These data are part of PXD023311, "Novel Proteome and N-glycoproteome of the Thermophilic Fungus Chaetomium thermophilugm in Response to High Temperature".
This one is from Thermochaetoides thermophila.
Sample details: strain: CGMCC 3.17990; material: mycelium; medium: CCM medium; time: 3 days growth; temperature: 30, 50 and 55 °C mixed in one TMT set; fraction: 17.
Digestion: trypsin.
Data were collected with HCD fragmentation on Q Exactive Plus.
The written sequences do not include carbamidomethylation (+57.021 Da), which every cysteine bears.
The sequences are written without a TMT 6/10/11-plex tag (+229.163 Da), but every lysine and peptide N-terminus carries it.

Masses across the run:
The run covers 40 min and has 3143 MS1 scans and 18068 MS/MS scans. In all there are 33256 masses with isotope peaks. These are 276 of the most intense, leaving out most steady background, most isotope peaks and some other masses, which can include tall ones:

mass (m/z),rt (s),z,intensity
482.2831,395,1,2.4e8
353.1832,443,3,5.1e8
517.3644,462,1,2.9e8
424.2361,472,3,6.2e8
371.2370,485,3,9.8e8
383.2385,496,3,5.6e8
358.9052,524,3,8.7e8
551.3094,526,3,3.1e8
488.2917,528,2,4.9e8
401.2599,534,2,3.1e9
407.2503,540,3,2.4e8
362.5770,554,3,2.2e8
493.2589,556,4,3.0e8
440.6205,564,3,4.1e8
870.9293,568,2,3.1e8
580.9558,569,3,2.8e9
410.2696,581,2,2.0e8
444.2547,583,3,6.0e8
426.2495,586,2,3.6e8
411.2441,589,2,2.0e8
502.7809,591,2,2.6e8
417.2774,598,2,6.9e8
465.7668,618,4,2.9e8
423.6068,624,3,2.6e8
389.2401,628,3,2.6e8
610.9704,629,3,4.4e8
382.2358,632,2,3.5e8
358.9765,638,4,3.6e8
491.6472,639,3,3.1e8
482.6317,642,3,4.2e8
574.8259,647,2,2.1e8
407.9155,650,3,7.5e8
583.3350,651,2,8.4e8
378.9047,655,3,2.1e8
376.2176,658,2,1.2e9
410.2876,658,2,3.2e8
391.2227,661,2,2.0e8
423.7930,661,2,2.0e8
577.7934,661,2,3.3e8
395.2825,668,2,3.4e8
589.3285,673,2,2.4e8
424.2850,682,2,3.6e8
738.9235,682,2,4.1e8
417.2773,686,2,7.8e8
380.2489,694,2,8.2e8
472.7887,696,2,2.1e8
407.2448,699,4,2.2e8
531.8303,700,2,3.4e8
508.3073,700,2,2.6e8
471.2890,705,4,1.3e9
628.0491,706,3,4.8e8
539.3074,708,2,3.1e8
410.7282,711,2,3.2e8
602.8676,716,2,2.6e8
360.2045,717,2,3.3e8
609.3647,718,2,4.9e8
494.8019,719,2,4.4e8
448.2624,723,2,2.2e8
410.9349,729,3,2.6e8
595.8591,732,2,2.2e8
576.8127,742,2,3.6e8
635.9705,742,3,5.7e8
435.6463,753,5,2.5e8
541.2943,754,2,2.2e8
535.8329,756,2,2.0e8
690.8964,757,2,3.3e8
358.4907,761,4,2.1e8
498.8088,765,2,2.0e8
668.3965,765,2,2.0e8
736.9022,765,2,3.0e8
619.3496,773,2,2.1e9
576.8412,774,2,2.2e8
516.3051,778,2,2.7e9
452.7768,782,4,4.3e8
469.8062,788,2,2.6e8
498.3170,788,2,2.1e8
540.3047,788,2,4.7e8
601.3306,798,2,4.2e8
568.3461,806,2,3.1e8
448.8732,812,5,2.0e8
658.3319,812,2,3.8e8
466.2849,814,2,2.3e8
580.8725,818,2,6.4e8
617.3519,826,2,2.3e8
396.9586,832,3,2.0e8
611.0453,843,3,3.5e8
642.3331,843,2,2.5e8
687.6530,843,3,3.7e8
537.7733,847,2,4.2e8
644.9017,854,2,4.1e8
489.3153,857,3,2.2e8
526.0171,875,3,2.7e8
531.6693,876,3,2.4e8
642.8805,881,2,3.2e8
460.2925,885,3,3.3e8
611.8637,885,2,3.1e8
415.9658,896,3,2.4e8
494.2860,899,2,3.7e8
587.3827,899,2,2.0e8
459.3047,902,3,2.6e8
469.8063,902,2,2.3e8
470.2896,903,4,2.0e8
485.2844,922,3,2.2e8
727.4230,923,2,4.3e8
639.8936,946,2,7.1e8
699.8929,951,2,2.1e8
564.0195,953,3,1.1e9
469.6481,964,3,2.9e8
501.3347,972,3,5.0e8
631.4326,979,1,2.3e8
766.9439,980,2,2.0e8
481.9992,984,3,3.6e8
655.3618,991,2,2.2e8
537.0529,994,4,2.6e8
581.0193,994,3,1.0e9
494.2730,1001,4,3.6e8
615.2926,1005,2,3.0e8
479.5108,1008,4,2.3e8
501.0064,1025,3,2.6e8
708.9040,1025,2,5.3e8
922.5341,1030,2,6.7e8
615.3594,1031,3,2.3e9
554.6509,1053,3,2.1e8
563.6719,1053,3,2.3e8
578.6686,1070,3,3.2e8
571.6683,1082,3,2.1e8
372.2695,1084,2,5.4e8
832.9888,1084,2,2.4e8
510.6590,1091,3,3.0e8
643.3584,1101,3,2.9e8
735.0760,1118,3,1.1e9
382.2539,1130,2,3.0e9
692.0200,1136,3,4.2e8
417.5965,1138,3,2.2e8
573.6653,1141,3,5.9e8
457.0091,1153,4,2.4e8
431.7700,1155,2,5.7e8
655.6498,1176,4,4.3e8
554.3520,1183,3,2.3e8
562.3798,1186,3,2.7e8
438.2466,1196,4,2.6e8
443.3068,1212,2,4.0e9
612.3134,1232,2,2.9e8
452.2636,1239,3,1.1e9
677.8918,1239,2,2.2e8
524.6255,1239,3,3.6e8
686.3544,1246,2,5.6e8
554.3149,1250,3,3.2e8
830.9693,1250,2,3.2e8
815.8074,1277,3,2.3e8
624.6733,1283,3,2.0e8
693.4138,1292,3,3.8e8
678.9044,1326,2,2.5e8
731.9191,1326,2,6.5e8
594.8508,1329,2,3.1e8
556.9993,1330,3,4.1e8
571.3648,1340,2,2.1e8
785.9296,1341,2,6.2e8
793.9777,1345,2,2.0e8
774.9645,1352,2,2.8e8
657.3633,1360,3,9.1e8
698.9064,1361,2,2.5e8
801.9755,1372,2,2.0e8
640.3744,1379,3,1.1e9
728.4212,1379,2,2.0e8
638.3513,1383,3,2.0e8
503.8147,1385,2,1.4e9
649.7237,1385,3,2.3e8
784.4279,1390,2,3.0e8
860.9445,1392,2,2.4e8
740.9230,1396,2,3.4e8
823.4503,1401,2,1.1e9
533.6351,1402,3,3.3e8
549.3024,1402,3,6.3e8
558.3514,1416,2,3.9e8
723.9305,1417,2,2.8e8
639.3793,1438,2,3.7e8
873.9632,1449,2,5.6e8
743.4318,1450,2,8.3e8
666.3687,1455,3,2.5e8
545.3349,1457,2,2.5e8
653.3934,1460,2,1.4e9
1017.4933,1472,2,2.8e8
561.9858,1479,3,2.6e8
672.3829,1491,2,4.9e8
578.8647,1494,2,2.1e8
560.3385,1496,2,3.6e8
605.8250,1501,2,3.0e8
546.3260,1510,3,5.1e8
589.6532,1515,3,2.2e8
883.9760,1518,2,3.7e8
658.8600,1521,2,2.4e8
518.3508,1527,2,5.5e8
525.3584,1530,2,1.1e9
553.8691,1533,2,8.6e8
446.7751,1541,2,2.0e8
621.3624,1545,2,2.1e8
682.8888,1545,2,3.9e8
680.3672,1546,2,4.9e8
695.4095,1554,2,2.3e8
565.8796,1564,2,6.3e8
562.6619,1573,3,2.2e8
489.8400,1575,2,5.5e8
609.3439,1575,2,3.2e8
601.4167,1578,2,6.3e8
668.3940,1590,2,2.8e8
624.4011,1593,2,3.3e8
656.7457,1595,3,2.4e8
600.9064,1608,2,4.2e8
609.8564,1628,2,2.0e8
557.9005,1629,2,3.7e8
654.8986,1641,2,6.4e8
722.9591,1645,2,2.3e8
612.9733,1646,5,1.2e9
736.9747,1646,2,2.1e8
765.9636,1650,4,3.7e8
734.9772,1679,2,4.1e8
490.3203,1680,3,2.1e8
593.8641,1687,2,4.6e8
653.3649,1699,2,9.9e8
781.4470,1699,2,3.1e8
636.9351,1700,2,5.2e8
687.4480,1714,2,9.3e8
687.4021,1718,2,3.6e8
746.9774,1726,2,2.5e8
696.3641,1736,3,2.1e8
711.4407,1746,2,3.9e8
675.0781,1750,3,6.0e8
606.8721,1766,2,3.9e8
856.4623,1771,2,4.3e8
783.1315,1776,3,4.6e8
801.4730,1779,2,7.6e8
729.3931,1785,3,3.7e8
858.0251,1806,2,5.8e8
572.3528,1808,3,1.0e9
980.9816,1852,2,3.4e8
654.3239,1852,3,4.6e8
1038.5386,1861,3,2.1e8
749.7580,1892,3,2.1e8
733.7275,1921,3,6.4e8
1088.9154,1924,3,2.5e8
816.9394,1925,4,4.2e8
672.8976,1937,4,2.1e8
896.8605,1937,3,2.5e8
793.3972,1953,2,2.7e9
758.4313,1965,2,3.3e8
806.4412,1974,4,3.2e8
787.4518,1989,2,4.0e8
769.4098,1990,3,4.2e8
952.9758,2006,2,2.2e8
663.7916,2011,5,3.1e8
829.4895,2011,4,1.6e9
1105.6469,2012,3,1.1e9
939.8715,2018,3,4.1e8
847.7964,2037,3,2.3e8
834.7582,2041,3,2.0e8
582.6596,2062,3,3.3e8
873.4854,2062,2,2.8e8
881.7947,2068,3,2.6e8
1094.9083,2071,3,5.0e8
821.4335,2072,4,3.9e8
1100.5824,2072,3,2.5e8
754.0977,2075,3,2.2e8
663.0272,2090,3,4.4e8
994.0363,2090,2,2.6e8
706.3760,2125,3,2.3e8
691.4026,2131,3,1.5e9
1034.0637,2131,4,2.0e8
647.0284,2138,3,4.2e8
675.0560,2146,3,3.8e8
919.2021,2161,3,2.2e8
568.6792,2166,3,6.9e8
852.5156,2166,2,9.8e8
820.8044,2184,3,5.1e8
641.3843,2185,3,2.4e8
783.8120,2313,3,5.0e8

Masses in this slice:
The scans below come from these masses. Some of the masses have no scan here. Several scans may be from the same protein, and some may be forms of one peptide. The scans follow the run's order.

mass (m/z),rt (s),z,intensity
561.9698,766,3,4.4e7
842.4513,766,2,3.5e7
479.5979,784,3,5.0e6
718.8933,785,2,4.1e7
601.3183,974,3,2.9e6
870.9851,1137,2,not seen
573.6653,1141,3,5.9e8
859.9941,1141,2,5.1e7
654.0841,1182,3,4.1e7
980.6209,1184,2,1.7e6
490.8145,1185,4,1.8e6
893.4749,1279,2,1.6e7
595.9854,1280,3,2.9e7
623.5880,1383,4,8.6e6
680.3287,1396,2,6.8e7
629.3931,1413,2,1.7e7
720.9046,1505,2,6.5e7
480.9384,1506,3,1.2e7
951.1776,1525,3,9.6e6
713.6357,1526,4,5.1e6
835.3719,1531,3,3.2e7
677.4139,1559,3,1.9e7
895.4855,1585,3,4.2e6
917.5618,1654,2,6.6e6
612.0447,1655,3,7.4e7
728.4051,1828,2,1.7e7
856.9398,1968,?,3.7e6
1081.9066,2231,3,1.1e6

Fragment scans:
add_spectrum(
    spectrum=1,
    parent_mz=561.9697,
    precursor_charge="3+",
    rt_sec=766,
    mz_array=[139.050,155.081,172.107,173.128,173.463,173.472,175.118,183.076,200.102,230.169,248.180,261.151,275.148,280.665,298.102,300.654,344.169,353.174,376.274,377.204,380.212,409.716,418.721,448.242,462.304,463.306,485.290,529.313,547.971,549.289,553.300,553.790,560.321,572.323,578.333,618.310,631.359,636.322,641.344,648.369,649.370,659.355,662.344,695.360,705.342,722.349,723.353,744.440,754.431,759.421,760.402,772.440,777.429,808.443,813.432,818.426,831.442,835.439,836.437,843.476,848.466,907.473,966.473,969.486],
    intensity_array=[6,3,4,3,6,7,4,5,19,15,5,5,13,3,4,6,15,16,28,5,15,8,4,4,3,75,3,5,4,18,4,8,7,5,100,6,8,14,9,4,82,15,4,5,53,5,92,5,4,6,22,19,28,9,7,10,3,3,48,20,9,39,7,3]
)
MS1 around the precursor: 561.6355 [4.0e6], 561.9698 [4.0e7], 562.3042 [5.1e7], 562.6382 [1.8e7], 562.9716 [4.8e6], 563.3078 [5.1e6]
Potential peptides: {"M[Oxidation]ATSSLAQADSK": "very high"}
Protein: coproporphyrinogen oxidase (CTHT_0005000, G0RY10, Chaetomium thermophilum)
Peaks accounted for:
* 376.274 = y(1)
* 463.306 = y(2)
* 578.333 = y(3)
* 649.370 = y(4)
* 777.429 = y(5)
* 848.466 = y(6)
* 377.204 = b(1)
* 448.242 = b(2)
* 549.289 = b(3)
* 636.322 = b(4)
* 723.353 = b(5)
* 836.437 = b(6)
* 907.473 = b(7)
* 560.321 = y(3)-H2O
* 280.665 = y(3)-H2O++
* 631.359 = y(4)-H2O
* 759.421 = y(5)-H2O
* 760.402 = y(5)-NH3
* 380.212 = y(5)-H2O++
* 831.442 = y(6)-NH3
* 485.290 = b(3)-CH4SO
* 572.323 = b(4)-CH4SO
* 618.310 = b(4)-H2O
* 659.355 = b(5)-CH4SO
* 705.342 = b(5)-H2O
* 772.440 = b(6)-CH4SO
* 818.426 = b(6)-H2O
* 843.476 = b(7)-CH4SO
* 695.360 = a(5)
* 808.443 = a(6)
* 172.107 = int. AQ-CO
* 200.102 = int. AQ
* 230.169 = tag ion

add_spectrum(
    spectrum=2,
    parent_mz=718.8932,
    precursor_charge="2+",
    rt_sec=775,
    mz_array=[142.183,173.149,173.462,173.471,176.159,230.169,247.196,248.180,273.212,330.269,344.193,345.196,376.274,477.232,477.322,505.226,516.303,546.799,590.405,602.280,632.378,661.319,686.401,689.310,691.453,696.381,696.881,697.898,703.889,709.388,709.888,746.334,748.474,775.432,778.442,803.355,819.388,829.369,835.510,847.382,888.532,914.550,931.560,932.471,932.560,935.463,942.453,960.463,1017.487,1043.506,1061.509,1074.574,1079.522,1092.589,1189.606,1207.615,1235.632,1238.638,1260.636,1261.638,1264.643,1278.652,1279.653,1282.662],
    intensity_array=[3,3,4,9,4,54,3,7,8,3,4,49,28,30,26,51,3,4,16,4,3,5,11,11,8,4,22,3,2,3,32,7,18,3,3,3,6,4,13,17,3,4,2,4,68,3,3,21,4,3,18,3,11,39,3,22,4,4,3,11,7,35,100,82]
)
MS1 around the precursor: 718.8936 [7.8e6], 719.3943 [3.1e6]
Potential peptides: {"DCPSGTLTK": "very high"}
Protein: Calcium-binding protein NCS-1 (CTHT_0030160, G0S3P8, Chaetomium thermophilum)
Peaks accounted for:
* 376.274 = y(1)
* 477.322 = y(2)
* 590.405 = y(3)
* 691.453 = y(4)
* 748.474 = y(5)
* 835.510 = y(6)
* 932.560 = y(7)
* 1092.589 = y(8)
* 546.799 = y(8)++
* 345.196 = b(1)
* 505.226 = b(2)
* 602.280 = b(3)
* 689.310 = b(4)
* 746.334 = b(5)
* 847.382 = b(6)
* 960.463 = b(7)
* 1061.509 = b(8)
* 914.550 = y(7)-H2O
* 1074.574 = y(8)-H2O
* 829.369 = b(6)-H2O
* 942.453 = b(7)-H2O
* 1043.506 = b(8)-H2O
* 477.232 = a(2)
* 661.319 = a(4)
* 819.388 = a(6)
* 932.471 = a(7)
* 709.888 = precursor-H2O++
* 230.169 = tag ion

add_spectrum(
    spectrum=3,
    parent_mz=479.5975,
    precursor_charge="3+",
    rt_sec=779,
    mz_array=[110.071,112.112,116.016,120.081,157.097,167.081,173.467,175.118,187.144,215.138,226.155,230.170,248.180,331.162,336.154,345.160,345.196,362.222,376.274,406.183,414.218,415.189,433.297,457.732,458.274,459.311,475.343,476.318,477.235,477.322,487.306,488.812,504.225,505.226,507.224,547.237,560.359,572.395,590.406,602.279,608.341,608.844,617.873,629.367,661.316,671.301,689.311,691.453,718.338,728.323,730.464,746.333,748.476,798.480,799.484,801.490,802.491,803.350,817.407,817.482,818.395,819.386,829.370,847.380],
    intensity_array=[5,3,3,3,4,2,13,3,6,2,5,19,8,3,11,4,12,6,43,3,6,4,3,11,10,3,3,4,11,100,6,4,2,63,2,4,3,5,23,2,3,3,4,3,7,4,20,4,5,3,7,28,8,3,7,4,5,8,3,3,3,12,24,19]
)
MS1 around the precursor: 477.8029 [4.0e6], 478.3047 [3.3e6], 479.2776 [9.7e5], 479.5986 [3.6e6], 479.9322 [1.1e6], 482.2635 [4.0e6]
Same neutral mass as scan 2, in a different charge state and at about the same time. The peaks in common include scan 2's b(4), b(5), b(6), y(1), y(2), y(3), y(4) and y(5).
Potential peptides: {"DCPSGTLTK": "very high"}
Protein: Calcium-binding protein NCS-1 (CTHT_0030160, G0S3P8, Chaetomium thermophilum)
Peaks accounted for:
* 376.274 = y(1)
* 477.322 = y(2)
* 590.406 = y(3)
* 691.453 = y(4)
* 748.476 = y(5)
* 345.196 = b(1)
* 505.226 = b(2)
* 602.279 = b(3)
* 689.311 = b(4)
* 746.333 = b(5)
* 847.380 = b(6)
* 459.311 = y(2)-H2O
* 572.395 = y(3)-H2O
* 730.464 = y(5)-H2O
* 458.274 = y(7)-NH3++
* 671.301 = b(4)-H2O
* 728.323 = b(5)-H2O
* 829.370 = b(6)-H2O
* 477.235 = a(2)
* 661.316 = a(4)
* 718.338 = a(5)
* 819.386 = a(6)
* 187.144 = int. TL-CO
* 215.138 = int. TL
* 230.170 = tag ion

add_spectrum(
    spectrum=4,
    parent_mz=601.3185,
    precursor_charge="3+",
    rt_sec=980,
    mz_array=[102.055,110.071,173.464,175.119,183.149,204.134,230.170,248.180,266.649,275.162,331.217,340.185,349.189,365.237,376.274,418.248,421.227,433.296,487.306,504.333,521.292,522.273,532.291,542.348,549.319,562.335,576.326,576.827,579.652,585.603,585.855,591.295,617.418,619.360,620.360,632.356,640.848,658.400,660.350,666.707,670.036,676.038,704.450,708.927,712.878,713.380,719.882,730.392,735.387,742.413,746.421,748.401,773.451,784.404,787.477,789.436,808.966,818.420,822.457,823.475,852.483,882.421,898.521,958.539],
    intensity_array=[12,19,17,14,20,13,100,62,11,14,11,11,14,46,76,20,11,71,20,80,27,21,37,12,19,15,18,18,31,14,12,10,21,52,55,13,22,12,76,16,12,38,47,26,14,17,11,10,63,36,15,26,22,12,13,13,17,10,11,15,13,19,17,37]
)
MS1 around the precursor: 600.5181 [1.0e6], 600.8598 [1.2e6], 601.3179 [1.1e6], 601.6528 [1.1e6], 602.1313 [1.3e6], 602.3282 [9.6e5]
Potential peptides: {"QYVDM[Oxidation]SESLQK": "very high"}
Protein: Probable endonuclease LCL3 (CTHT_0013430, G0S1F7, Chaetomium thermophilum)
Peaks accounted for:
* 376.274 = y(1)
* 504.333 = y(2)
* 617.418 = y(3)
* 704.450 = y(4)
* 521.292 = b(2)
* 620.360 = b(3)
* 735.387 = b(4)
* 882.421 = b(5)
* 487.306 = y(2)-NH3
* 818.420 = b(5)-CH4SO
* 102.055 = imm E
* 230.170 = tag ion

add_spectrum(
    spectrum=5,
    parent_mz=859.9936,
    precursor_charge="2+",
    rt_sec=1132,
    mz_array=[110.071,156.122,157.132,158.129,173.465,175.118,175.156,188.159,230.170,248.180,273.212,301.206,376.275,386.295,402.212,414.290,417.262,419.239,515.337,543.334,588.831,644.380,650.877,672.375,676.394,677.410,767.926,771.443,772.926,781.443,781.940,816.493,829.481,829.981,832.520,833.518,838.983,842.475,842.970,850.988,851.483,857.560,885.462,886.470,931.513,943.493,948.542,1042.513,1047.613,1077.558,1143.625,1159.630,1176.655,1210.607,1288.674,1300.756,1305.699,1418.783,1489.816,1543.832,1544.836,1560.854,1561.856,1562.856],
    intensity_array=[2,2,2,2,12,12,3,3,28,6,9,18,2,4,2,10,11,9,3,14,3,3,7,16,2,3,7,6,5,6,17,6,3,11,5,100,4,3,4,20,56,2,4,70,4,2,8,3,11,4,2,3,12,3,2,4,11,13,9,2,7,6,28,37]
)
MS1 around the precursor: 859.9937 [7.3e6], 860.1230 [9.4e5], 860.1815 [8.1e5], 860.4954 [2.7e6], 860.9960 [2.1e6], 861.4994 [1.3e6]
Potential peptides: {"ALEEVDGKPFR": "very high"}
Protein: coproporphyrinogen oxidase (CTHT_0005000, G0RY10, Chaetomium thermophilum)
Peaks accounted for:
* 175.118 = y(1)
* 419.239 = y(3)
* 833.518 = y(5)
* 417.262 = y(5)++
* 948.542 = y(6)
* 1047.613 = y(7)
* 1176.655 = y(8)
* 588.831 = y(8)++
* 1305.699 = y(9)
* 1418.783 = y(10)
* 301.206 = b(1)
* 414.290 = b(2)
* 543.334 = b(3)
* 672.375 = b(4)
* 771.443 = b(5)
* 886.470 = b(6)
* 943.493 = b(7)
* 1300.756 = b(8)
* 650.877 = b(8)++
* 402.212 = y(3)-NH3
* 816.493 = y(5)-NH3
* 931.513 = y(6)-NH3
* 1159.630 = y(8)-NH3
* 1288.674 = y(9)-NH3
* 273.212 = a(1)
* 386.295 = a(2)
* 515.337 = a(3)
* 644.380 = a(4)
* 850.988 = precursor-H2O++
* 851.483 = precursor-NH3++
* 230.170 = tag ion

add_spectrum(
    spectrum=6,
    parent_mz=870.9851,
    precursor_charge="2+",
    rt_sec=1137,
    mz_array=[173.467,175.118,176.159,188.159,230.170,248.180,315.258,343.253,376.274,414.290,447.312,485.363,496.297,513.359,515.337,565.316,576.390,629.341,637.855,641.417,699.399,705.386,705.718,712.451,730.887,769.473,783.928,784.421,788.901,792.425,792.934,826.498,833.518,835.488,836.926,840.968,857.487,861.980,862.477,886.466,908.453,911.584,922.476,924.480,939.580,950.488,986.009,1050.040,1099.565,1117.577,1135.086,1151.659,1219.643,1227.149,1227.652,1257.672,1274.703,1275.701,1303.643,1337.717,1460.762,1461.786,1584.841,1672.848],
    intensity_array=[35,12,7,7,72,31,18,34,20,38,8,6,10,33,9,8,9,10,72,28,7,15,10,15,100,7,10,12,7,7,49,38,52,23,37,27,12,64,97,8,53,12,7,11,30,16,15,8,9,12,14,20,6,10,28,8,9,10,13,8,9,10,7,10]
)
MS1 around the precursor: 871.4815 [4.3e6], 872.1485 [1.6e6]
Potential peptides: unassigned

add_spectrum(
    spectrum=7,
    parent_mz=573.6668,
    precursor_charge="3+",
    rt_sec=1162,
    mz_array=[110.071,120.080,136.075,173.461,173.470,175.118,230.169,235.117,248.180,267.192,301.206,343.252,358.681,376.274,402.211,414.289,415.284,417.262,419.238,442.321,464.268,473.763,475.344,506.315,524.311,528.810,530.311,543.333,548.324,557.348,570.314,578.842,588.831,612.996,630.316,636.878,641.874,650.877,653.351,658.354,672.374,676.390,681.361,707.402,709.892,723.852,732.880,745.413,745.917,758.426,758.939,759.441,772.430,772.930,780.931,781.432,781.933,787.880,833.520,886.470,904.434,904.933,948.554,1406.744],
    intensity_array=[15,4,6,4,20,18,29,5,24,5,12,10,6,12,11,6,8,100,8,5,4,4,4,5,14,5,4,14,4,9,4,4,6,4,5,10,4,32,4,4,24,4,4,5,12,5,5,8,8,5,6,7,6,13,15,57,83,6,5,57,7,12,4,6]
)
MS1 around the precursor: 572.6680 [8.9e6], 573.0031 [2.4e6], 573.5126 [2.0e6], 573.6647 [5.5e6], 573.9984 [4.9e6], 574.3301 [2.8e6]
The same neutral mass as scan 5, at another charge and at about the same time. Recurring here: that scan's b(4), b(6), b(8)++, y(1), y(3), y(5), y(5)++ and y(8)++.
Potential peptides: {"ALEEVDGKPFR": "very high"}
Protein: coproporphyrinogen oxidase (CTHT_0005000, G0RY10, Chaetomium thermophilum)
Peaks accounted for:
* 175.118 = y(1)
* 419.238 = y(3)
* 833.520 = y(5)
* 417.262 = y(5)++
* 524.311 = y(7)++
* 588.831 = y(8)++
* 653.351 = y(9)++
* 709.892 = y(10)++
* 301.206 = b(1)
* 414.289 = b(2)
* 543.333 = b(3)
* 672.374 = b(4)
* 886.470 = b(6)
* 650.877 = b(8)++
* 772.930 = b(10)++
* 402.211 = y(3)-NH3
* 641.874 = b(8)-H2O++
* 415.284 = int. GK
* 530.311 = int. DGK
* 120.080 = imm F
* 230.169 = tag ion

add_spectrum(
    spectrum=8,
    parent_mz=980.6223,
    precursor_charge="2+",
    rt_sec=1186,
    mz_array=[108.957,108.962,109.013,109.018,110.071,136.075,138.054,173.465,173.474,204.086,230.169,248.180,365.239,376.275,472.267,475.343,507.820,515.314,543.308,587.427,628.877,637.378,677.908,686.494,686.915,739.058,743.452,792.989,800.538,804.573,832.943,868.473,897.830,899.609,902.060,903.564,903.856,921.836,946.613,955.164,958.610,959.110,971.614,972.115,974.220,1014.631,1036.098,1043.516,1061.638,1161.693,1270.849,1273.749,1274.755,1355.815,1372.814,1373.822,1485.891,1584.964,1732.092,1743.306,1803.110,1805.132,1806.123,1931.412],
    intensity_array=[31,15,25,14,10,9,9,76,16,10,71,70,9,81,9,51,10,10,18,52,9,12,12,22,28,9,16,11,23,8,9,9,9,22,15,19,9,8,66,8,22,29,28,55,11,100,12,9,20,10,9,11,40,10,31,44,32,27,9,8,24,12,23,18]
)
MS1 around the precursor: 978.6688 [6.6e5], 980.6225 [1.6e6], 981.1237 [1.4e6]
Potential peptides: {"KVNVDGTTVIVK": "very high"}
Protein: Sterol-4-alpha-carboxylate 3-dehydrogenase ERG26, decarboxylating (CTHT_0009530, G0S0C5, Chaetomium thermophilum)
Peaks accounted for:
* 376.275 = y(1)
* 475.343 = y(2)
* 946.613 = y(7)
* 1061.638 = y(8)
* 1274.755 = y(10)
* 1373.822 = y(11)
* 587.427 = b(1)
* 686.494 = b(2)
* 800.538 = b(3)
* 899.609 = b(4)
* 1014.631 = b(5)
* 1273.749 = b(8)
* 637.378 = b(8)++
* 1372.814 = b(9)
* 686.915 = b(9)++
* 1485.891 = b(10)
* 743.452 = b(10)++
* 1584.964 = b(11)
* 792.989 = b(11)++
* 677.908 = b(9)-H2O++
* 971.614 = precursor-H2O++
* 972.115 = precursor-NH3++
* 230.169 = tag ion

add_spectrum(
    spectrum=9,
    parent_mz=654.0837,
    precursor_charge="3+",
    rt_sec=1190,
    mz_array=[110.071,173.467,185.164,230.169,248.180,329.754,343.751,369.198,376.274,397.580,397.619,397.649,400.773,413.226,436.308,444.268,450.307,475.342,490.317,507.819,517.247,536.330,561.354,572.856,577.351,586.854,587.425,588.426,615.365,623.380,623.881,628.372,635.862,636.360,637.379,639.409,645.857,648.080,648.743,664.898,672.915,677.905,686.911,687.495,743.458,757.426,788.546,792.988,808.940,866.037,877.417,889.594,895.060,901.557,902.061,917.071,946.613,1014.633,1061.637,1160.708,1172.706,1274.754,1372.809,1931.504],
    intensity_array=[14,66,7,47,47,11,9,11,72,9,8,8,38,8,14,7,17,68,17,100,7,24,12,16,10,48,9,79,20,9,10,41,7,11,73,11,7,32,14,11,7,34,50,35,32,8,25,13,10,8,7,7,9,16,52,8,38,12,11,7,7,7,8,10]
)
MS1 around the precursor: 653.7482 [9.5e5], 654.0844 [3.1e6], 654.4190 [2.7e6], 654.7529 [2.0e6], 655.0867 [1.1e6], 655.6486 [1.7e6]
Same neutral mass as scan 8, in a different charge state and at about the same time. Shared peaks include that scan's b(9)++, b(10)++, b(11)++, y(1), y(2), y(7), y(8) and y(10).
Potential peptides: {"KVNVDGTTVIVK": "very high"}
Protein: Sterol-4-alpha-carboxylate 3-dehydrogenase ERG26, decarboxylating (CTHT_0009530, G0S0C5, Chaetomium thermophilum)
Peaks accounted for:
* 376.274 = y(1)
* 475.342 = y(2)
* 588.426 = y(3)
* 687.495 = y(4)
* 788.546 = y(5)
* 889.594 = y(6)
* 946.613 = y(7)
* 1061.637 = y(8)
* 1160.708 = y(9)
* 1274.754 = y(10)
* 587.425 = b(1)
* 343.751 = b(2)++
* 400.773 = b(3)++
* 450.307 = b(4)++
* 1014.633 = b(5)
* 507.819 = b(5)++
* 536.330 = b(6)++
* 1172.706 = b(7)
* 586.854 = b(7)++
* 637.379 = b(8)++
* 1372.809 = b(9)
* 686.911 = b(9)++
* 743.458 = b(10)++
* 792.988 = b(11)++
* 628.372 = b(8)-H2O++
* 677.905 = b(9)-H2O++
* 648.080 = precursor-H2O+++
* 230.169 = tag ion

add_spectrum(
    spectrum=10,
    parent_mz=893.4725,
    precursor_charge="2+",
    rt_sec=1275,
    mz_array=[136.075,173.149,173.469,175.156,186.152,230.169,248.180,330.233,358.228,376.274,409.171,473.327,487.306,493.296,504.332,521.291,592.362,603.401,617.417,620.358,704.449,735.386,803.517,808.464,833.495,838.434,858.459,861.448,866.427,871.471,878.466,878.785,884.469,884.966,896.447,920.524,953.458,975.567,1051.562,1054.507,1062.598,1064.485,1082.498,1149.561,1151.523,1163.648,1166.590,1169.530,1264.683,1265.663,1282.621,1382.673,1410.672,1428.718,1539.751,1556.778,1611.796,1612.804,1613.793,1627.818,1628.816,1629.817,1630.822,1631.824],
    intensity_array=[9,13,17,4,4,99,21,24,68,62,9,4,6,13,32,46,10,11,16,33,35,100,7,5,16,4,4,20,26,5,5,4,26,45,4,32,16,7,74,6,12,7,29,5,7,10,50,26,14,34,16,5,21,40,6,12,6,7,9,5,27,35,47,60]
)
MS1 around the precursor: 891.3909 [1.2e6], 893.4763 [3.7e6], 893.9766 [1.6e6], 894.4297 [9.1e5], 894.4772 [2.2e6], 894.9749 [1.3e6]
Relative to scan 4, this peptide measures about 16.00 Da lighter. The peaks in common include scan 4's b(2), b(3), b(4), y(1), y(2), y(3) and y(4). Moved by the same mass: scan 4's b(5) to 866.427.
Potential peptides: {"QYVDMSESLQK": "very high"}
Protein: Probable endonuclease LCL3 (CTHT_0013430, G0S1F7, Chaetomium thermophilum)
Peaks accounted for:
* 376.274 = y(1)
* 504.332 = y(2)
* 617.417 = y(3)
* 704.449 = y(4)
* 833.495 = y(5)
* 920.524 = y(6)
* 1051.562 = y(7)
* 1166.590 = y(8)
* 1265.663 = y(9)
* 1428.718 = y(10)
* 358.228 = b(1)
* 521.291 = b(2)
* 620.358 = b(3)
* 735.386 = b(4)
* 866.427 = b(5)
* 953.458 = b(6)
* 1082.498 = b(7)
* 1169.530 = b(8)
* 1282.621 = b(9)
* 1410.672 = b(10)
* 487.306 = y(2)-NH3
* 1149.561 = y(8)-NH3
* 1064.485 = b(7)-H2O
* 1151.523 = b(8)-H2O
* 330.233 = a(1)
* 493.296 = a(2)
* 592.362 = a(3)
* 838.434 = a(5)
* 1054.507 = a(7)
* 1382.673 = a(10)
* 884.469 = precursor-H2O++
* 884.966 = precursor-NH3++
* 136.075 = imm Y
* 230.169 = tag ion

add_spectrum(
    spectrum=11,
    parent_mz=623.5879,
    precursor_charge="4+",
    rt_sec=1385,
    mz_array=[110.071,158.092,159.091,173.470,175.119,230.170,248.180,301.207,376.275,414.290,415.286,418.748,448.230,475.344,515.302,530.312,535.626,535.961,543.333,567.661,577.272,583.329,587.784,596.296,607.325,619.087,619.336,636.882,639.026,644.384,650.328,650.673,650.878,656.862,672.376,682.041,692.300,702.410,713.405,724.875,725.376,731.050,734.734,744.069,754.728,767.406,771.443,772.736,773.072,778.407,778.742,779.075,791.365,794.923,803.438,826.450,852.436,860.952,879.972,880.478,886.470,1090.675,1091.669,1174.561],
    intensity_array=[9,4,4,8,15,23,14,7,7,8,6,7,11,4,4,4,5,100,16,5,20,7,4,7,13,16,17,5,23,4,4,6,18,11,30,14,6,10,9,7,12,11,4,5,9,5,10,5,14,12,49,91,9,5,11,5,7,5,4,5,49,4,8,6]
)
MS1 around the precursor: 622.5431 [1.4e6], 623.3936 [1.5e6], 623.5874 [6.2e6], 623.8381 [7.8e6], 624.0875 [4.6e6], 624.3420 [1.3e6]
Against scan 7, the neutral mass is about 772.34 Da heavier. Shared peaks include that scan's b(1), b(2), b(3), b(4), b(6), b(8)++ and y(1). Shifted by that mass, divided by the ion's charge: scan 7's y(5)++ to 803.438 (y(11)++ here).
Potential peptides: {"ALEEVDGKPFRVDEWSR": "very high"}
Protein: coproporphyrinogen oxidase (CTHT_0005000, G0RY10, Chaetomium thermophilum)
Peaks accounted for:
* 175.119 = y(1)
* 448.230 = y(3)
* 577.272 = y(4)
* 692.300 = y(5)
* 791.365 = y(6)
* 596.296 = y(9)++
* 803.438 = y(11)++
* 535.961 = y(11)+++
* 860.952 = y(12)++
* 607.325 = y(13)+++
* 731.050 = y(16)+++
* 301.207 = b(1)
* 414.290 = b(2)
* 543.333 = b(3)
* 672.376 = b(4)
* 771.443 = b(5)
* 886.470 = b(6)
* 650.878 = b(8)++
* 567.661 = b(11)+++
* 639.026 = b(13)+++
* 682.041 = b(14)+++
* 744.069 = b(15)+++
* 773.072 = b(16)+++
* 158.092 = y(1)-NH3
* 1174.561 = y(9)-NH3
* 587.784 = y(9)-NH3++
* 794.923 = y(11)-NH3++
* 852.436 = y(12)-NH3++
* 644.384 = a(4)
* 619.087 = precursor-H2O++++
* 619.336 = precursor-NH3++++
* 415.286 = int. GK
* 530.312 = int. DGK
* 159.091 = imm W
* 230.170 = tag ion

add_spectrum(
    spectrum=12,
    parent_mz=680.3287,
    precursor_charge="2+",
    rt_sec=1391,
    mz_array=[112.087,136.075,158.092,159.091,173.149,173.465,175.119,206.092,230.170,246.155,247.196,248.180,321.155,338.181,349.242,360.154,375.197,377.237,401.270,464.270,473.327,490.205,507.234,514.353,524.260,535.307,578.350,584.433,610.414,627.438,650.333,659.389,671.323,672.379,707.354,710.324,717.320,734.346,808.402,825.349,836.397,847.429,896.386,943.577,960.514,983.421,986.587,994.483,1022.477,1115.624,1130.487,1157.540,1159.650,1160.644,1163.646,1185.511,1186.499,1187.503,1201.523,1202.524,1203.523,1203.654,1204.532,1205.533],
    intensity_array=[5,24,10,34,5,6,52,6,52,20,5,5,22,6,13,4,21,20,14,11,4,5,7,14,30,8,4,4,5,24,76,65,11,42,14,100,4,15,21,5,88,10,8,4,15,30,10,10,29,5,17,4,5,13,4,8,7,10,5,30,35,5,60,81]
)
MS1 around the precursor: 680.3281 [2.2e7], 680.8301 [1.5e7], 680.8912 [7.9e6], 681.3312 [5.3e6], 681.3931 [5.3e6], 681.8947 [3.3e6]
Potential peptides: {"FSADGEWYR": "very high"}
Protein: Probable endonuclease LCL3 (CTHT_0013430, G0S1F7, Chaetomium thermophilum)
Peaks accounted for:
* 175.119 = y(1)
* 338.181 = y(2)
* 524.260 = y(3)
* 710.324 = y(5)
* 825.349 = y(6)
* 896.386 = y(7)
* 983.421 = y(8)
* 377.237 = b(1)
* 464.270 = b(2)
* 535.307 = b(3)
* 650.333 = b(4)
* 707.354 = b(5)
* 836.397 = b(6)
* 1022.477 = b(7)
* 158.092 = y(1)-NH3
* 321.155 = y(2)-NH3
* 507.234 = y(3)-NH3
* 349.242 = a(1)
* 808.402 = a(6)
* 994.483 = a(7)
* 671.323 = precursor-H2O++
* 112.087 = imm R-NH3
* 136.075 = imm Y
* 159.091 = imm W
* 230.170 = tag ion

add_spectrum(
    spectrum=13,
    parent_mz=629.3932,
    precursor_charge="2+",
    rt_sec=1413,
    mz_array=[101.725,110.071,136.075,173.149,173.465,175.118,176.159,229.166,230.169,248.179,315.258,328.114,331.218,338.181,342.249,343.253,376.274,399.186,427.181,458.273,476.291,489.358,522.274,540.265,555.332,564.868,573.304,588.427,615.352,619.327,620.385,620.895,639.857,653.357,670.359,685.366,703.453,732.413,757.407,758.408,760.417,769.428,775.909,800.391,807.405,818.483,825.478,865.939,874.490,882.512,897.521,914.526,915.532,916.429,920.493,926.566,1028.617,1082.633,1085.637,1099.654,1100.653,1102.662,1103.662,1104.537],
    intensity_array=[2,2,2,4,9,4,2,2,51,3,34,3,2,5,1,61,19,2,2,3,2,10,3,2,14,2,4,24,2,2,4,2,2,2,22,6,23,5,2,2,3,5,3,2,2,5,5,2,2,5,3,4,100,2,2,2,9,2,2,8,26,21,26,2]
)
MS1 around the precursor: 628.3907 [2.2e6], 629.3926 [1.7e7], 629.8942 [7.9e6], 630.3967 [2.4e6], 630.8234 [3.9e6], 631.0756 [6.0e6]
Potential peptides: {"LPDDVLK": "very high"}
Protein: Calcium-binding protein NCS-1 (CTHT_0030160, G0S3P8, Chaetomium thermophilum)
Peaks accounted for:
* 376.274 = y(1)
* 489.358 = y(2)
* 588.427 = y(3)
* 703.453 = y(4)
* 818.483 = y(5)
* 915.532 = y(6)
* 458.273 = y(6)++
* 343.253 = b(1)
* 555.332 = b(3)
* 670.359 = b(4)
* 769.428 = b(5)
* 882.512 = b(6)
* 897.521 = y(6)-H2O
* 315.258 = a(1)
* 620.385 = precursor-H2O++
* 328.114 = int. PDD
* 427.181 = int. PDDV
* 540.265 = int. PDDVL
* 230.169 = tag ion

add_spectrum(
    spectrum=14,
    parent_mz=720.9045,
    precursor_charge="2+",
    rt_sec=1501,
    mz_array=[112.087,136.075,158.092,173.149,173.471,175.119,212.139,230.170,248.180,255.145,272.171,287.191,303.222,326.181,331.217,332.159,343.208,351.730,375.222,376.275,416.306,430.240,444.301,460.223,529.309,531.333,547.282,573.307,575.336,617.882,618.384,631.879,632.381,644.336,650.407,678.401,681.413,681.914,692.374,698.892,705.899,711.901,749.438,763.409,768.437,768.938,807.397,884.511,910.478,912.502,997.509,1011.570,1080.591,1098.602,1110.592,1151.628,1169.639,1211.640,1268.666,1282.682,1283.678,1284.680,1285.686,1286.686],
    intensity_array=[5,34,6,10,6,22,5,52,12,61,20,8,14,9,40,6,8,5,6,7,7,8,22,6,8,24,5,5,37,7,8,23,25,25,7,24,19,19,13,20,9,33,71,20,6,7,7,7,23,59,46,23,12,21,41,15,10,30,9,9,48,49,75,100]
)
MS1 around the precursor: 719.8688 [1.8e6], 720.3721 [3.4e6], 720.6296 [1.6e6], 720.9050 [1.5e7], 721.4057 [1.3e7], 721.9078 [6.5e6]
Potential peptides: {"TLSFAYVSAPR": "very high"}
Protein: Probable endonuclease LCL3 (CTHT_0013430, G0S1F7, Chaetomium thermophilum)
Peaks accounted for:
* 175.119 = y(1)
* 272.171 = y(2)
* 343.208 = y(3)
* 430.240 = y(4)
* 529.309 = y(5)
* 692.374 = y(6)
* 763.409 = y(7)
* 910.478 = y(8)
* 997.509 = y(9)
* 1110.592 = y(10)
* 331.217 = b(1)
* 444.301 = b(2)
* 531.333 = b(3)
* 678.401 = b(4)
* 749.438 = b(5)
* 912.502 = b(6)
* 1011.570 = b(7)
* 1098.602 = b(8)
* 1169.639 = b(9)
* 158.092 = y(1)-NH3
* 255.145 = y(2)-NH3
* 326.181 = y(3)-NH3
* 547.282 = y(10)-NH3++
* 1080.591 = b(8)-H2O
* 1151.628 = b(9)-H2O
* 303.222 = a(1)
* 416.306 = a(2)
* 650.407 = a(4)
* 884.511 = a(6)
* 711.901 = precursor-H2O++
* 112.087 = imm R-NH3
* 136.075 = imm Y
* 230.170 = tag ion

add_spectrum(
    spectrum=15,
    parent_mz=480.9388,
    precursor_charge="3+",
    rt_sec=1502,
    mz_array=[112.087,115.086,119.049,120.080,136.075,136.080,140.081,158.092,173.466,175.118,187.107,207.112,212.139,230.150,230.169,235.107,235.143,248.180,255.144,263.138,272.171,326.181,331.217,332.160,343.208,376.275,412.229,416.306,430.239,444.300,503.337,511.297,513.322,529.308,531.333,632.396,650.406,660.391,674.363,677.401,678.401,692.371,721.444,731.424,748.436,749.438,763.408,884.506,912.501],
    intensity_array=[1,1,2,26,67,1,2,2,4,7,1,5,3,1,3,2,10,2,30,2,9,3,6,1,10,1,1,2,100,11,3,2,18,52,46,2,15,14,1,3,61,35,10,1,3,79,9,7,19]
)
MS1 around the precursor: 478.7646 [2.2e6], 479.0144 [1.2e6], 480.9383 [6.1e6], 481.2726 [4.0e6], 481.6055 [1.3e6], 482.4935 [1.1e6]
Same neutral mass as scan 14, in a different charge state and at about the same time. Shared peaks include scan 14's b(6), y(1), y(2), y(3), y(4), y(5), y(6) and y(7).
Potential peptides: {"TLSFAYVSAPR": "very high"}
Protein: Probable endonuclease LCL3 (CTHT_0013430, G0S1F7, Chaetomium thermophilum)
Peaks accounted for:
* 175.118 = y(1)
* 272.171 = y(2)
* 343.208 = y(3)
* 430.239 = y(4)
* 529.308 = y(5)
* 692.371 = y(6)
* 763.408 = y(7)
* 331.217 = b(1)
* 444.300 = b(2)
* 531.333 = b(3)
* 678.401 = b(4)
* 749.438 = b(5)
* 912.501 = b(6)
* 158.092 = y(1)-NH3
* 255.144 = y(2)-NH3
* 326.181 = y(3)-NH3
* 412.229 = y(4)-H2O
* 207.112 = y(4)-NH3++
* 511.297 = y(5)-H2O
* 674.363 = y(6)-H2O
* 513.322 = b(3)-H2O
* 660.391 = b(4)-H2O
* 731.424 = b(5)-H2O
* 416.306 = a(2)
* 503.337 = a(3)
* 650.406 = a(4)
* 721.444 = a(5)
* 884.506 = a(6)
* 187.107 = int. VS
* 235.107 = int. SF
* 235.143 = int. YV-CO
* 263.138 = int. YV
* 112.087 = imm R-NH3
* 120.080 = imm F
* 136.075 = imm Y
* 230.169 = tag ion

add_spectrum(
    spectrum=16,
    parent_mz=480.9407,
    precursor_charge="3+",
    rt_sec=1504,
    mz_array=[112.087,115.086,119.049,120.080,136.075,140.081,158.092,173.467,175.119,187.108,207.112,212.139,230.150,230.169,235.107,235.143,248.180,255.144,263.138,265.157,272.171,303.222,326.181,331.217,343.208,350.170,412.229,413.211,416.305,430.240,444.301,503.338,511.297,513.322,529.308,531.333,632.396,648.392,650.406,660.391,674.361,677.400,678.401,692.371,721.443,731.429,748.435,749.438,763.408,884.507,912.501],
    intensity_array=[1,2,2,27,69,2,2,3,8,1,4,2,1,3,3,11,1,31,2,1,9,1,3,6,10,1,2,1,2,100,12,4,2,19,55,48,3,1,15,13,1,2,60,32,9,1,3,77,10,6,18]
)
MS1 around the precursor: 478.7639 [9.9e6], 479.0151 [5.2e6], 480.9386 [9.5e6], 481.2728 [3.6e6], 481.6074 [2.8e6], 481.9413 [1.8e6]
Same precursor as scan 15 and at about the same time. Shared peaks include scan 15's b(6), y(1), y(2), y(3), y(4), y(5), y(6) and y(7).
Potential peptides: {"TLSFAYVSAPR": "very high"}
Protein: Probable endonuclease LCL3 (CTHT_0013430, G0S1F7, Chaetomium thermophilum)
Peaks accounted for:
* 175.119 = y(1)
* 272.171 = y(2)
* 343.208 = y(3)
* 430.240 = y(4)
* 529.308 = y(5)
* 265.157 = y(5)++
* 692.371 = y(6)
* 763.408 = y(7)
* 331.217 = b(1)
* 444.301 = b(2)
* 531.333 = b(3)
* 678.401 = b(4)
* 749.438 = b(5)
* 912.501 = b(6)
* 158.092 = y(1)-NH3
* 255.144 = y(2)-NH3
* 326.181 = y(3)-NH3
* 412.229 = y(4)-H2O
* 413.211 = y(4)-NH3
* 207.112 = y(4)-NH3++
* 511.297 = y(5)-H2O
* 674.361 = y(6)-H2O
* 513.322 = b(3)-H2O
* 660.391 = b(4)-H2O
* 731.429 = b(5)-H2O
* 303.222 = a(1)
* 416.305 = a(2)
* 503.338 = a(3)
* 650.406 = a(4)
* 721.443 = a(5)
* 884.507 = a(6)
* 187.108 = int. VS
* 235.107 = int. SF
* 235.143 = int. YV-CO
* 263.138 = int. YV
* 350.170 = int. YVS
* 112.087 = imm R-NH3
* 120.080 = imm F
* 136.075 = imm Y
* 230.169 = tag ion

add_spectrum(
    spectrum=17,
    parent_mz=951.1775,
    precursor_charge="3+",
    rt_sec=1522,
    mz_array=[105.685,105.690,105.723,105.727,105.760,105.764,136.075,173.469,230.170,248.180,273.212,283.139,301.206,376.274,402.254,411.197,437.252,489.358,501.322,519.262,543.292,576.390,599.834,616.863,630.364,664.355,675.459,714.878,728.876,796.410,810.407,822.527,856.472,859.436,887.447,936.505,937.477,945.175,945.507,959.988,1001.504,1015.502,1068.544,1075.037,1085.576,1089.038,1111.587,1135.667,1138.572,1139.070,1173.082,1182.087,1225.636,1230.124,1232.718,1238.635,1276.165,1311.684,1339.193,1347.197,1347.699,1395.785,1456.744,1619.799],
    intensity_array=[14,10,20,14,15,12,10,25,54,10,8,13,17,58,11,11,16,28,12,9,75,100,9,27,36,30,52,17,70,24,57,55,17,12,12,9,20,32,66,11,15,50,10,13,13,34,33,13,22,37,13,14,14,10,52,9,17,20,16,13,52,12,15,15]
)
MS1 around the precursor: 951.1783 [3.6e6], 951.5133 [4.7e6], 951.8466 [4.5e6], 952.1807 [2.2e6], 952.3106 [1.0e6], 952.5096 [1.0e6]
Potential peptides: {"ATVESRPDLEEYPGQQFVSLK": "very high"}
Protein: Large ribosomal subunit protein uL6m (CTHT_0043460, G0S8U5, Chaetomium thermophilum)
Peaks accounted for:
* 376.274 = y(1)
* 489.358 = y(2)
* 576.390 = y(3)
* 675.459 = y(4)
* 822.527 = y(5)
* 1135.667 = y(8)
* 1232.718 = y(9)
* 616.863 = y(9)++
* 1395.785 = y(10)
* 1111.587 = y(17)++
* 1225.636 = y(19)++
* 1276.165 = y(20)++
* 301.206 = b(1)
* 402.254 = b(2)
* 501.322 = b(3)
* 630.364 = b(4)
* 437.252 = b(6)++
* 1085.576 = b(8)
* 543.292 = b(8)++
* 599.834 = b(9)++
* 664.355 = b(10)++
* 1456.744 = b(11)
* 728.876 = b(11)++
* 1619.799 = b(12)
* 810.407 = b(12)++
* 887.447 = b(14)++
* 1015.502 = b(16)++
* 1089.038 = b(17)++
* 1138.572 = b(18)++
* 1182.087 = b(19)++
* 1238.635 = b(20)++
* 856.472 = b(6)-NH3
* 1068.544 = b(8)-NH3
* 1173.082 = b(19)-H2O++
* 1230.124 = b(20)-NH3++
* 273.212 = a(1)
* 945.175 = precursor-H2O+++
* 945.507 = precursor-NH3+++
* 283.139 = int. PGQ
* 411.197 = int. PGQQ
* 136.075 = imm Y
* 230.170 = tag ion
* 1139.070 = b(18)++ isotope

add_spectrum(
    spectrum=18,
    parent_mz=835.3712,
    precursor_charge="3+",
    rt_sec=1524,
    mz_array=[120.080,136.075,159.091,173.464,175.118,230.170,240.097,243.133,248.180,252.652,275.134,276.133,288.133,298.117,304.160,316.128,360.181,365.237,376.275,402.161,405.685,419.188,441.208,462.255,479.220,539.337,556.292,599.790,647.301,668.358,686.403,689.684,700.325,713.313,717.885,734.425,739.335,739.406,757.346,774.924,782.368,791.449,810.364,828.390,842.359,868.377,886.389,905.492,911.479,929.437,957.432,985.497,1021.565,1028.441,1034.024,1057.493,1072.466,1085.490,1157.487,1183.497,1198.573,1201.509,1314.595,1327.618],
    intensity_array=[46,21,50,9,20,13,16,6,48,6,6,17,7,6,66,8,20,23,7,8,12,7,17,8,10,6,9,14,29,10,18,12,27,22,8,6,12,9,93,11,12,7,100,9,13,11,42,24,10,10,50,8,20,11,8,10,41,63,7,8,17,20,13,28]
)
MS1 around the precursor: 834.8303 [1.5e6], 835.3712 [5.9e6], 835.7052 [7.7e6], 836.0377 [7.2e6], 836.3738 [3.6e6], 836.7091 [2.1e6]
Potential peptides: unidentified
A peptide near this m/z would explain some peaks: YEVIGNPPNVAVPTHFYK, 3+, precursor 835.13. Ions: y(1) 376.275, y(2) 539.337, y(3) 686.403, b(4) 734.425, b(5) 791.449, b(6) 905.492, y(6) 1021.565

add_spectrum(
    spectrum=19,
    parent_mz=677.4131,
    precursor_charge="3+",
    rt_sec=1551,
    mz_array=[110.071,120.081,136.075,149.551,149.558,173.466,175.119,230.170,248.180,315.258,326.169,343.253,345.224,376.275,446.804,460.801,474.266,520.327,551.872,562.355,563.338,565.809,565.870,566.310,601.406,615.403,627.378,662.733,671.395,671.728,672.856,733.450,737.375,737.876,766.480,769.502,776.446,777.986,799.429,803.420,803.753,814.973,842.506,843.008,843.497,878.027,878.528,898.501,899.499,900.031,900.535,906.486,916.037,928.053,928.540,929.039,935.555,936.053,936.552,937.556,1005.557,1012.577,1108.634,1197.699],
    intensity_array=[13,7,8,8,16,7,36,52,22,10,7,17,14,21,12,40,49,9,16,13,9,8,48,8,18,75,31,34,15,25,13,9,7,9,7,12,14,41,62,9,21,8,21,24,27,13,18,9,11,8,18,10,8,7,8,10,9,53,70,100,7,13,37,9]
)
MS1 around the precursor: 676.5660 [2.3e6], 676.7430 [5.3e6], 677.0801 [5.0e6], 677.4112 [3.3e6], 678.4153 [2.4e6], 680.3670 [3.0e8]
Potential peptides: {"LGYKPLVPLDEAVR at M+2": "very high"}
Protein: Sterol-4-alpha-carboxylate 3-dehydrogenase ERG26, decarboxylating (CTHT_0009530, G0S0C5, Chaetomium thermophilum)
Peaks accounted for:
* 175.119 = y(1)
* 345.224 = y(3)
* 474.266 = y(4)
* 799.429 = y(7)
* 898.501 = y(8)
* 1108.634 = y(10)
* 733.450 = y(11)++
* 814.973 = y(12)++
* 843.497 = y(13)++
* 343.253 = b(1)
* 563.338 = b(3)
* 460.801 = b(4)++
* 565.870 = b(6)++
* 615.403 = b(7)++
* 777.986 = b(10)++
* 842.506 = b(11)++
* 878.027 = b(12)++
* 315.258 = a(1)
* 326.169 = int. PLD
* 136.075 = imm Y
* 230.170 = tag ion
* 843.008 = b(11)++ isotope
* 878.528 = b(12)++ isotope
* 899.499 = y(8) isotope

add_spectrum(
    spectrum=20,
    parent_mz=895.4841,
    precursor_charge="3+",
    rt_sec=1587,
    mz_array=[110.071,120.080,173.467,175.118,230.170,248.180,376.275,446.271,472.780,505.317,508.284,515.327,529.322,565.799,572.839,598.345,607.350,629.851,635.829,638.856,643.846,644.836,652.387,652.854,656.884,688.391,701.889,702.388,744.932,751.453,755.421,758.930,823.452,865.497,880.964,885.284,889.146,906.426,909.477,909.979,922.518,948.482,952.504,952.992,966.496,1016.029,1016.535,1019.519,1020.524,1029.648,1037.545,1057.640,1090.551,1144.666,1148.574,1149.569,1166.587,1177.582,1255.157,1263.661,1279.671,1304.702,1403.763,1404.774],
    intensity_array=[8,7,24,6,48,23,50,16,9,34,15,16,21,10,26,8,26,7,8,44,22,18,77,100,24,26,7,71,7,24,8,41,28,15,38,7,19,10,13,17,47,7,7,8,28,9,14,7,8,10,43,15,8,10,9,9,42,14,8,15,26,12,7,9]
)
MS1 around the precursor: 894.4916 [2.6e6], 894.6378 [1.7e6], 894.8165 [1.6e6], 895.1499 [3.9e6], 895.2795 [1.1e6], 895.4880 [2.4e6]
Potential peptides: {"KEGGGGISCVLQ[Deamidated]DGNVFEK at M+2": "high"}
Protein: coproporphyrinogen oxidase (CTHT_0005000, G0RY10, Chaetomium thermophilum)
Peaks accounted for:
* 376.275 = y(1)
* 505.317 = y(2)
* 652.387 = y(3)
* 751.453 = y(4)
* 865.497 = y(5)
* 922.518 = y(6)
* 1037.545 = y(7)
* 1166.587 = y(8)
* 1279.671 = y(9)
* 472.780 = b(6)++
* 1057.640 = b(7)
* 529.322 = b(7)++
* 1144.666 = b(8)
* 572.839 = b(8)++
* 1304.702 = b(9)
* 652.854 = b(9)++
* 1403.763 = b(10)
* 702.388 = b(10)++
* 758.930 = b(11)++
* 823.452 = b(12)++
* 880.964 = b(13)++
* 909.477 = b(14)++
* 966.496 = b(15)++
* 1016.029 = b(16)++
* 1020.524 = y(7)-NH3
* 1148.574 = y(8)-H2O
* 1149.569 = y(8)-NH3
* 643.846 = b(9)-H2O++
* 1029.648 = a(7)
* 889.146 = precursor-NH3+++
* 120.080 = imm F
* 230.170 = tag ion
* 909.979 = b(14)++ isotope
* 1016.535 = b(16)++ isotope
* 1404.774 = b(10) isotope

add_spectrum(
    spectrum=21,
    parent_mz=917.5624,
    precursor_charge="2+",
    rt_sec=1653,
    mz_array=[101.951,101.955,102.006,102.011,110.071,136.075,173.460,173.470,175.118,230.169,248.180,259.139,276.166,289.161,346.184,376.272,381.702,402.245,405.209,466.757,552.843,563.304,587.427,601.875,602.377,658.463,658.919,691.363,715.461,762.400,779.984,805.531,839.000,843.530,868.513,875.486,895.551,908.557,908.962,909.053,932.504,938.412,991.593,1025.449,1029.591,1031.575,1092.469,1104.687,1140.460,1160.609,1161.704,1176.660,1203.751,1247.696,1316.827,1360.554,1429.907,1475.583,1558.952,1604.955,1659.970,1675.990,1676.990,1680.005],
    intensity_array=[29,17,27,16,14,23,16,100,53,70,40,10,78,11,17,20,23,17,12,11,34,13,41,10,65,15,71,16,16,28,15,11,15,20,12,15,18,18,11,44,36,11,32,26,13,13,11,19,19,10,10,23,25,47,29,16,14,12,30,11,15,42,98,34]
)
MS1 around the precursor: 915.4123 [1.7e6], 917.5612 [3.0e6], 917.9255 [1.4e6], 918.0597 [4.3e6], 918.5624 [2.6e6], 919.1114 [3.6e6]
Potential peptides: {"KAFGELVLIETR": "very high"}
Protein: Glutathione S-transferase-like protein (CTHT_0020140, G0S391, Chaetomium thermophilum)
Peaks accounted for:
* 175.118 = y(1)
* 276.166 = y(2)
* 405.209 = y(3)
* 843.530 = y(7)
* 1029.591 = y(9)
* 1176.660 = y(10)
* 1247.696 = y(11)
* 587.427 = b(1)
* 658.463 = b(2)
* 805.531 = b(3)
* 991.593 = b(5)
* 1104.687 = b(6)
* 552.843 = b(6)++
* 1203.751 = b(7)
* 602.377 = b(7)++
* 1316.827 = b(8)
* 658.919 = b(8)++
* 1429.907 = b(9)
* 715.461 = b(9)++
* 1558.952 = b(10)
* 779.984 = b(10)++
* 259.139 = y(2)-NH3
* 908.557 = precursor-H2O++
* 909.053 = precursor-NH3++
* 230.169 = tag ion

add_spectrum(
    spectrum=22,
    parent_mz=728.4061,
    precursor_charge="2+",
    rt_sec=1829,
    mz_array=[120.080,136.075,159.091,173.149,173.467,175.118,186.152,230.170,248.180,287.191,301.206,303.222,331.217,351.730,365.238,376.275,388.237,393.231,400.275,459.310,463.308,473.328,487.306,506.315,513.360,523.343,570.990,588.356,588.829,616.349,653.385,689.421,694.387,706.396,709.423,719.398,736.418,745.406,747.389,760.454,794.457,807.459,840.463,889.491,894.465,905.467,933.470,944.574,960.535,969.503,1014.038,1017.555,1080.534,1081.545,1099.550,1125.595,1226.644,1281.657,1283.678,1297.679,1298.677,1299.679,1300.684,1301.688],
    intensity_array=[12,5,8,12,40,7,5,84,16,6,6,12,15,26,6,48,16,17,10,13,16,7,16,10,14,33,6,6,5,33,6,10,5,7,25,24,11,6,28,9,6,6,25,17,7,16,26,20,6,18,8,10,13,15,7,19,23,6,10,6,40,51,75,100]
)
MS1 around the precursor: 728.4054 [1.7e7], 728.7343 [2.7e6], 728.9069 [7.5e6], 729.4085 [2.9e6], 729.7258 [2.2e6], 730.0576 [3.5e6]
Potential peptides: {"TGVEMWFK": "very high"}
Protein: Putative ribosomal protein (CTHT_0069890, G0SHG0, Chaetomium thermophilum)
Peaks accounted for:
* 376.275 = y(1)
* 523.343 = y(2)
* 709.423 = y(3)
* 840.463 = y(4)
* 969.503 = y(5)
* 1125.595 = y(7)
* 331.217 = b(1)
* 388.237 = b(2)
* 487.306 = b(3)
* 616.349 = b(4)
* 747.389 = b(5)
* 933.470 = b(6)
* 1080.534 = b(7)
* 506.315 = y(2)-NH3
* 303.222 = a(1)
* 459.310 = a(3)
* 588.356 = a(4)
* 719.398 = precursor-H2O++
* 120.080 = imm F
* 159.091 = imm W
* 230.170 = tag ion
* 1081.545 = b(7) isotope
Likely interfering peptide: AAFGLAEAGFNTACISK, 3+, precursor 729.39. Ions: y(2) 463.308, b(5) 689.421, y(4) 736.418, b(6) 760.454, y(5) 807.459, b(7) 889.491, b(8) 960.535, b(9) 1017.555, y(9) 1226.644, y(10) 1297.679

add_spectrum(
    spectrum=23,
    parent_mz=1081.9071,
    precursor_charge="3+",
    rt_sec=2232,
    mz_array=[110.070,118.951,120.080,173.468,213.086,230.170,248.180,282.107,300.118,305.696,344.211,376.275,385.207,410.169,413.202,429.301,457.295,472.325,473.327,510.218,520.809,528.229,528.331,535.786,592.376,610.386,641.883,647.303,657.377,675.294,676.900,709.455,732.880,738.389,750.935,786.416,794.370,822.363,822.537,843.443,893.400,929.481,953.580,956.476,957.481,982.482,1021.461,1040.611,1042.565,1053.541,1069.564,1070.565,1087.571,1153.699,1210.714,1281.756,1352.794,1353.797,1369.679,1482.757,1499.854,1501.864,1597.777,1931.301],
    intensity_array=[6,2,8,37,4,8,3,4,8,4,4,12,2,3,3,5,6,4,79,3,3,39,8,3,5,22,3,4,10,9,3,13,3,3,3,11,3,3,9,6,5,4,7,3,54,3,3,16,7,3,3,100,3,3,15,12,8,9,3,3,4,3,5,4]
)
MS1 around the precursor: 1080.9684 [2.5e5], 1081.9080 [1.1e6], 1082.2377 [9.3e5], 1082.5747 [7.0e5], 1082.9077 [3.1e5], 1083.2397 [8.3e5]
Potential peptides: {"NIAEEGNIPDSLDFFAAGLSMIVHPK": "very high"}
Protein: coproporphyrinogen oxidase (CTHT_0005000, G0RY10, Chaetomium thermophilum)
Peaks accounted for:
* 376.275 = y(1)
* 473.327 = y(2)
* 610.386 = y(3)
* 305.696 = y(3)++
* 709.455 = y(4)
* 822.537 = y(5)
* 953.580 = y(6)
* 1040.611 = y(7)
* 520.809 = y(7)++
* 1153.699 = y(8)
* 1210.714 = y(9)
* 1281.756 = y(10)
* 1352.794 = y(11)
* 676.900 = y(11)++
* 1499.854 = y(12)
* 1087.571 = y(18)++
* 344.211 = b(1)
* 457.295 = b(2)
* 528.331 = b(3)
* 657.377 = b(4)
* 786.416 = b(5)
* 843.443 = b(6)
* 957.481 = b(7)
* 1070.565 = b(8)
* 1369.679 = b(11)
* 1482.757 = b(12)
* 1597.777 = b(13)
* 592.376 = y(3)-H2O
* 1053.541 = b(8)-NH3
* 429.301 = a(2)
* 929.481 = a(7)
* 1042.565 = a(8)
* 213.086 = int. PD
* 282.107 = int. PDS-H2O
* 300.118 = int. PDS
* 410.169 = int. DFF
* 413.202 = int. IPDS
* 528.229 = int. PDSLD
* 675.294 = int. PDSLDF
* 110.070 = imm H
* 120.080 = imm F
* 230.170 = tag ion
* 1353.797 = y(11) isotope

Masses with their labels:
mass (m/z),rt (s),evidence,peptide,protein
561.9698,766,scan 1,M[Oxidation]ATSSLAQADSK,coproporphyrinogen oxidase (G0RY10)
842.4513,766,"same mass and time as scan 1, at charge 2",M[Oxidation]ATSSLAQADSK,coproporphyrinogen oxidase (G0RY10)
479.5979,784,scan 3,DCPSGTLTK,Calcium-binding protein NCS-1 (G0S3P8)
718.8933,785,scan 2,DCPSGTLTK,Calcium-binding protein NCS-1 (G0S3P8)
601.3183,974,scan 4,QYVDM[Oxidation]SESLQK,Probable endonuclease LCL3 (G0S1F7)
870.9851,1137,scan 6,no label,-
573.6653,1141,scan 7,ALEEVDGKPFR,coproporphyrinogen oxidase (G0RY10)
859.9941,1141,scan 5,ALEEVDGKPFR,coproporphyrinogen oxidase (G0RY10)
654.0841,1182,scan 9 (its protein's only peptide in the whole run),KVNVDGTTVIVK,"Sterol-4-alpha-carboxylate 3-dehydrogenase ERG26, decarboxylating (G0S0C5) (rests on one peptide)"
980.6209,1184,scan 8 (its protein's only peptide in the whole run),KVNVDGTTVIVK,"Sterol-4-alpha-carboxylate 3-dehydrogenase ERG26, decarboxylating (G0S0C5) (rests on one peptide)"
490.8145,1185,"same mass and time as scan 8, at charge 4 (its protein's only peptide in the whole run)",KVNVDGTTVIVK,"Sterol-4-alpha-carboxylate 3-dehydrogenase ERG26, decarboxylating (G0S0C5) (rests on one peptide)"
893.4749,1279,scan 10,QYVDMSESLQK,Probable endonuclease LCL3 (G0S1F7)
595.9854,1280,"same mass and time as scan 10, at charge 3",QYVDMSESLQK,Probable endonuclease LCL3 (G0S1F7)
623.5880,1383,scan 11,ALEEVDGKPFRVDEWSR,coproporphyrinogen oxidase (G0RY10)
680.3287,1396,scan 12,FSADGEWYR,Probable endonuclease LCL3 (G0S1F7)
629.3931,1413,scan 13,LPDDVLK,Calcium-binding protein NCS-1 (G0S3P8)
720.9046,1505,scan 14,TLSFAYVSAPR,Probable endonuclease LCL3 (G0S1F7)
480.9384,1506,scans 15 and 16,TLSFAYVSAPR,Probable endonuclease LCL3 (G0S1F7)
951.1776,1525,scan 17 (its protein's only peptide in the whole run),ATVESRPDLEEYPGQQFVSLK,Large ribosomal subunit protein uL6m (G0S8U5) (rests on one peptide)
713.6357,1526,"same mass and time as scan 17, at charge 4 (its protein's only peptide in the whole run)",ATVESRPDLEEYPGQQFVSLK,Large ribosomal subunit protein uL6m (G0S8U5) (rests on one peptide)
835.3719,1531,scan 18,no label,-
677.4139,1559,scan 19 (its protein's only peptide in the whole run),LGYKPLVPLDEAVR at M+2,"Sterol-4-alpha-carboxylate 3-dehydrogenase ERG26, decarboxylating (G0S0C5) (rests on one peptide)"
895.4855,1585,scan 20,KEGGGGISCVLQ[Deamidated]DGNVFEK at M+2,coproporphyrinogen oxidase (G0RY10)
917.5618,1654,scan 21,KAFGELVLIETR,Glutathione S-transferase-like protein (G0S391)
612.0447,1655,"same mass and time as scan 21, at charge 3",KAFGELVLIETR,Glutathione S-transferase-like protein (G0S391)
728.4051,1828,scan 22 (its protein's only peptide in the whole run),TGVEMWFK,Putative ribosomal protein (G0SHG0) (rests on one peptide)
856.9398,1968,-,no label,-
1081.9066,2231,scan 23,NIAEEGNIPDSLDFFAAGLSMIVHPK,coproporphyrinogen oxidase (G0RY10)

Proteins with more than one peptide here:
- Scans 1, 5, 7, 11, 20 and 23: 5 peptides of coproporphyrinogen oxidase (CTHT_0005000, G0RY10, Chaetomium thermophilum). These scans cover residues 1-12, 42-77 and 103-128 of its 337 residues.
- Scans 2, 3 and 13: 2 peptides of Calcium-binding protein NCS-1 (CTHT_0030160, G0S3P8, Chaetomium thermophilum). These scans cover residues 10-16 and 39-47 of its 192 residues.
- Scans 4, 10, 12, 14, 15 and 16: 3 peptides of Probable endonuclease LCL3 (CTHT_0013430, G0S1F7, Chaetomium thermophilum). These scans cover residues 31-41, 460-470 and 708-716 of its 885 residues.
- Scans 8, 9 and 19: 2 peptides of Sterol-4-alpha-carboxylate 3-dehydrogenase ERG26, decarboxylating (CTHT_0009530, G0S0C5, Chaetomium thermophilum). These scans cover residues 101-112 and 343-356 of its 374 residues.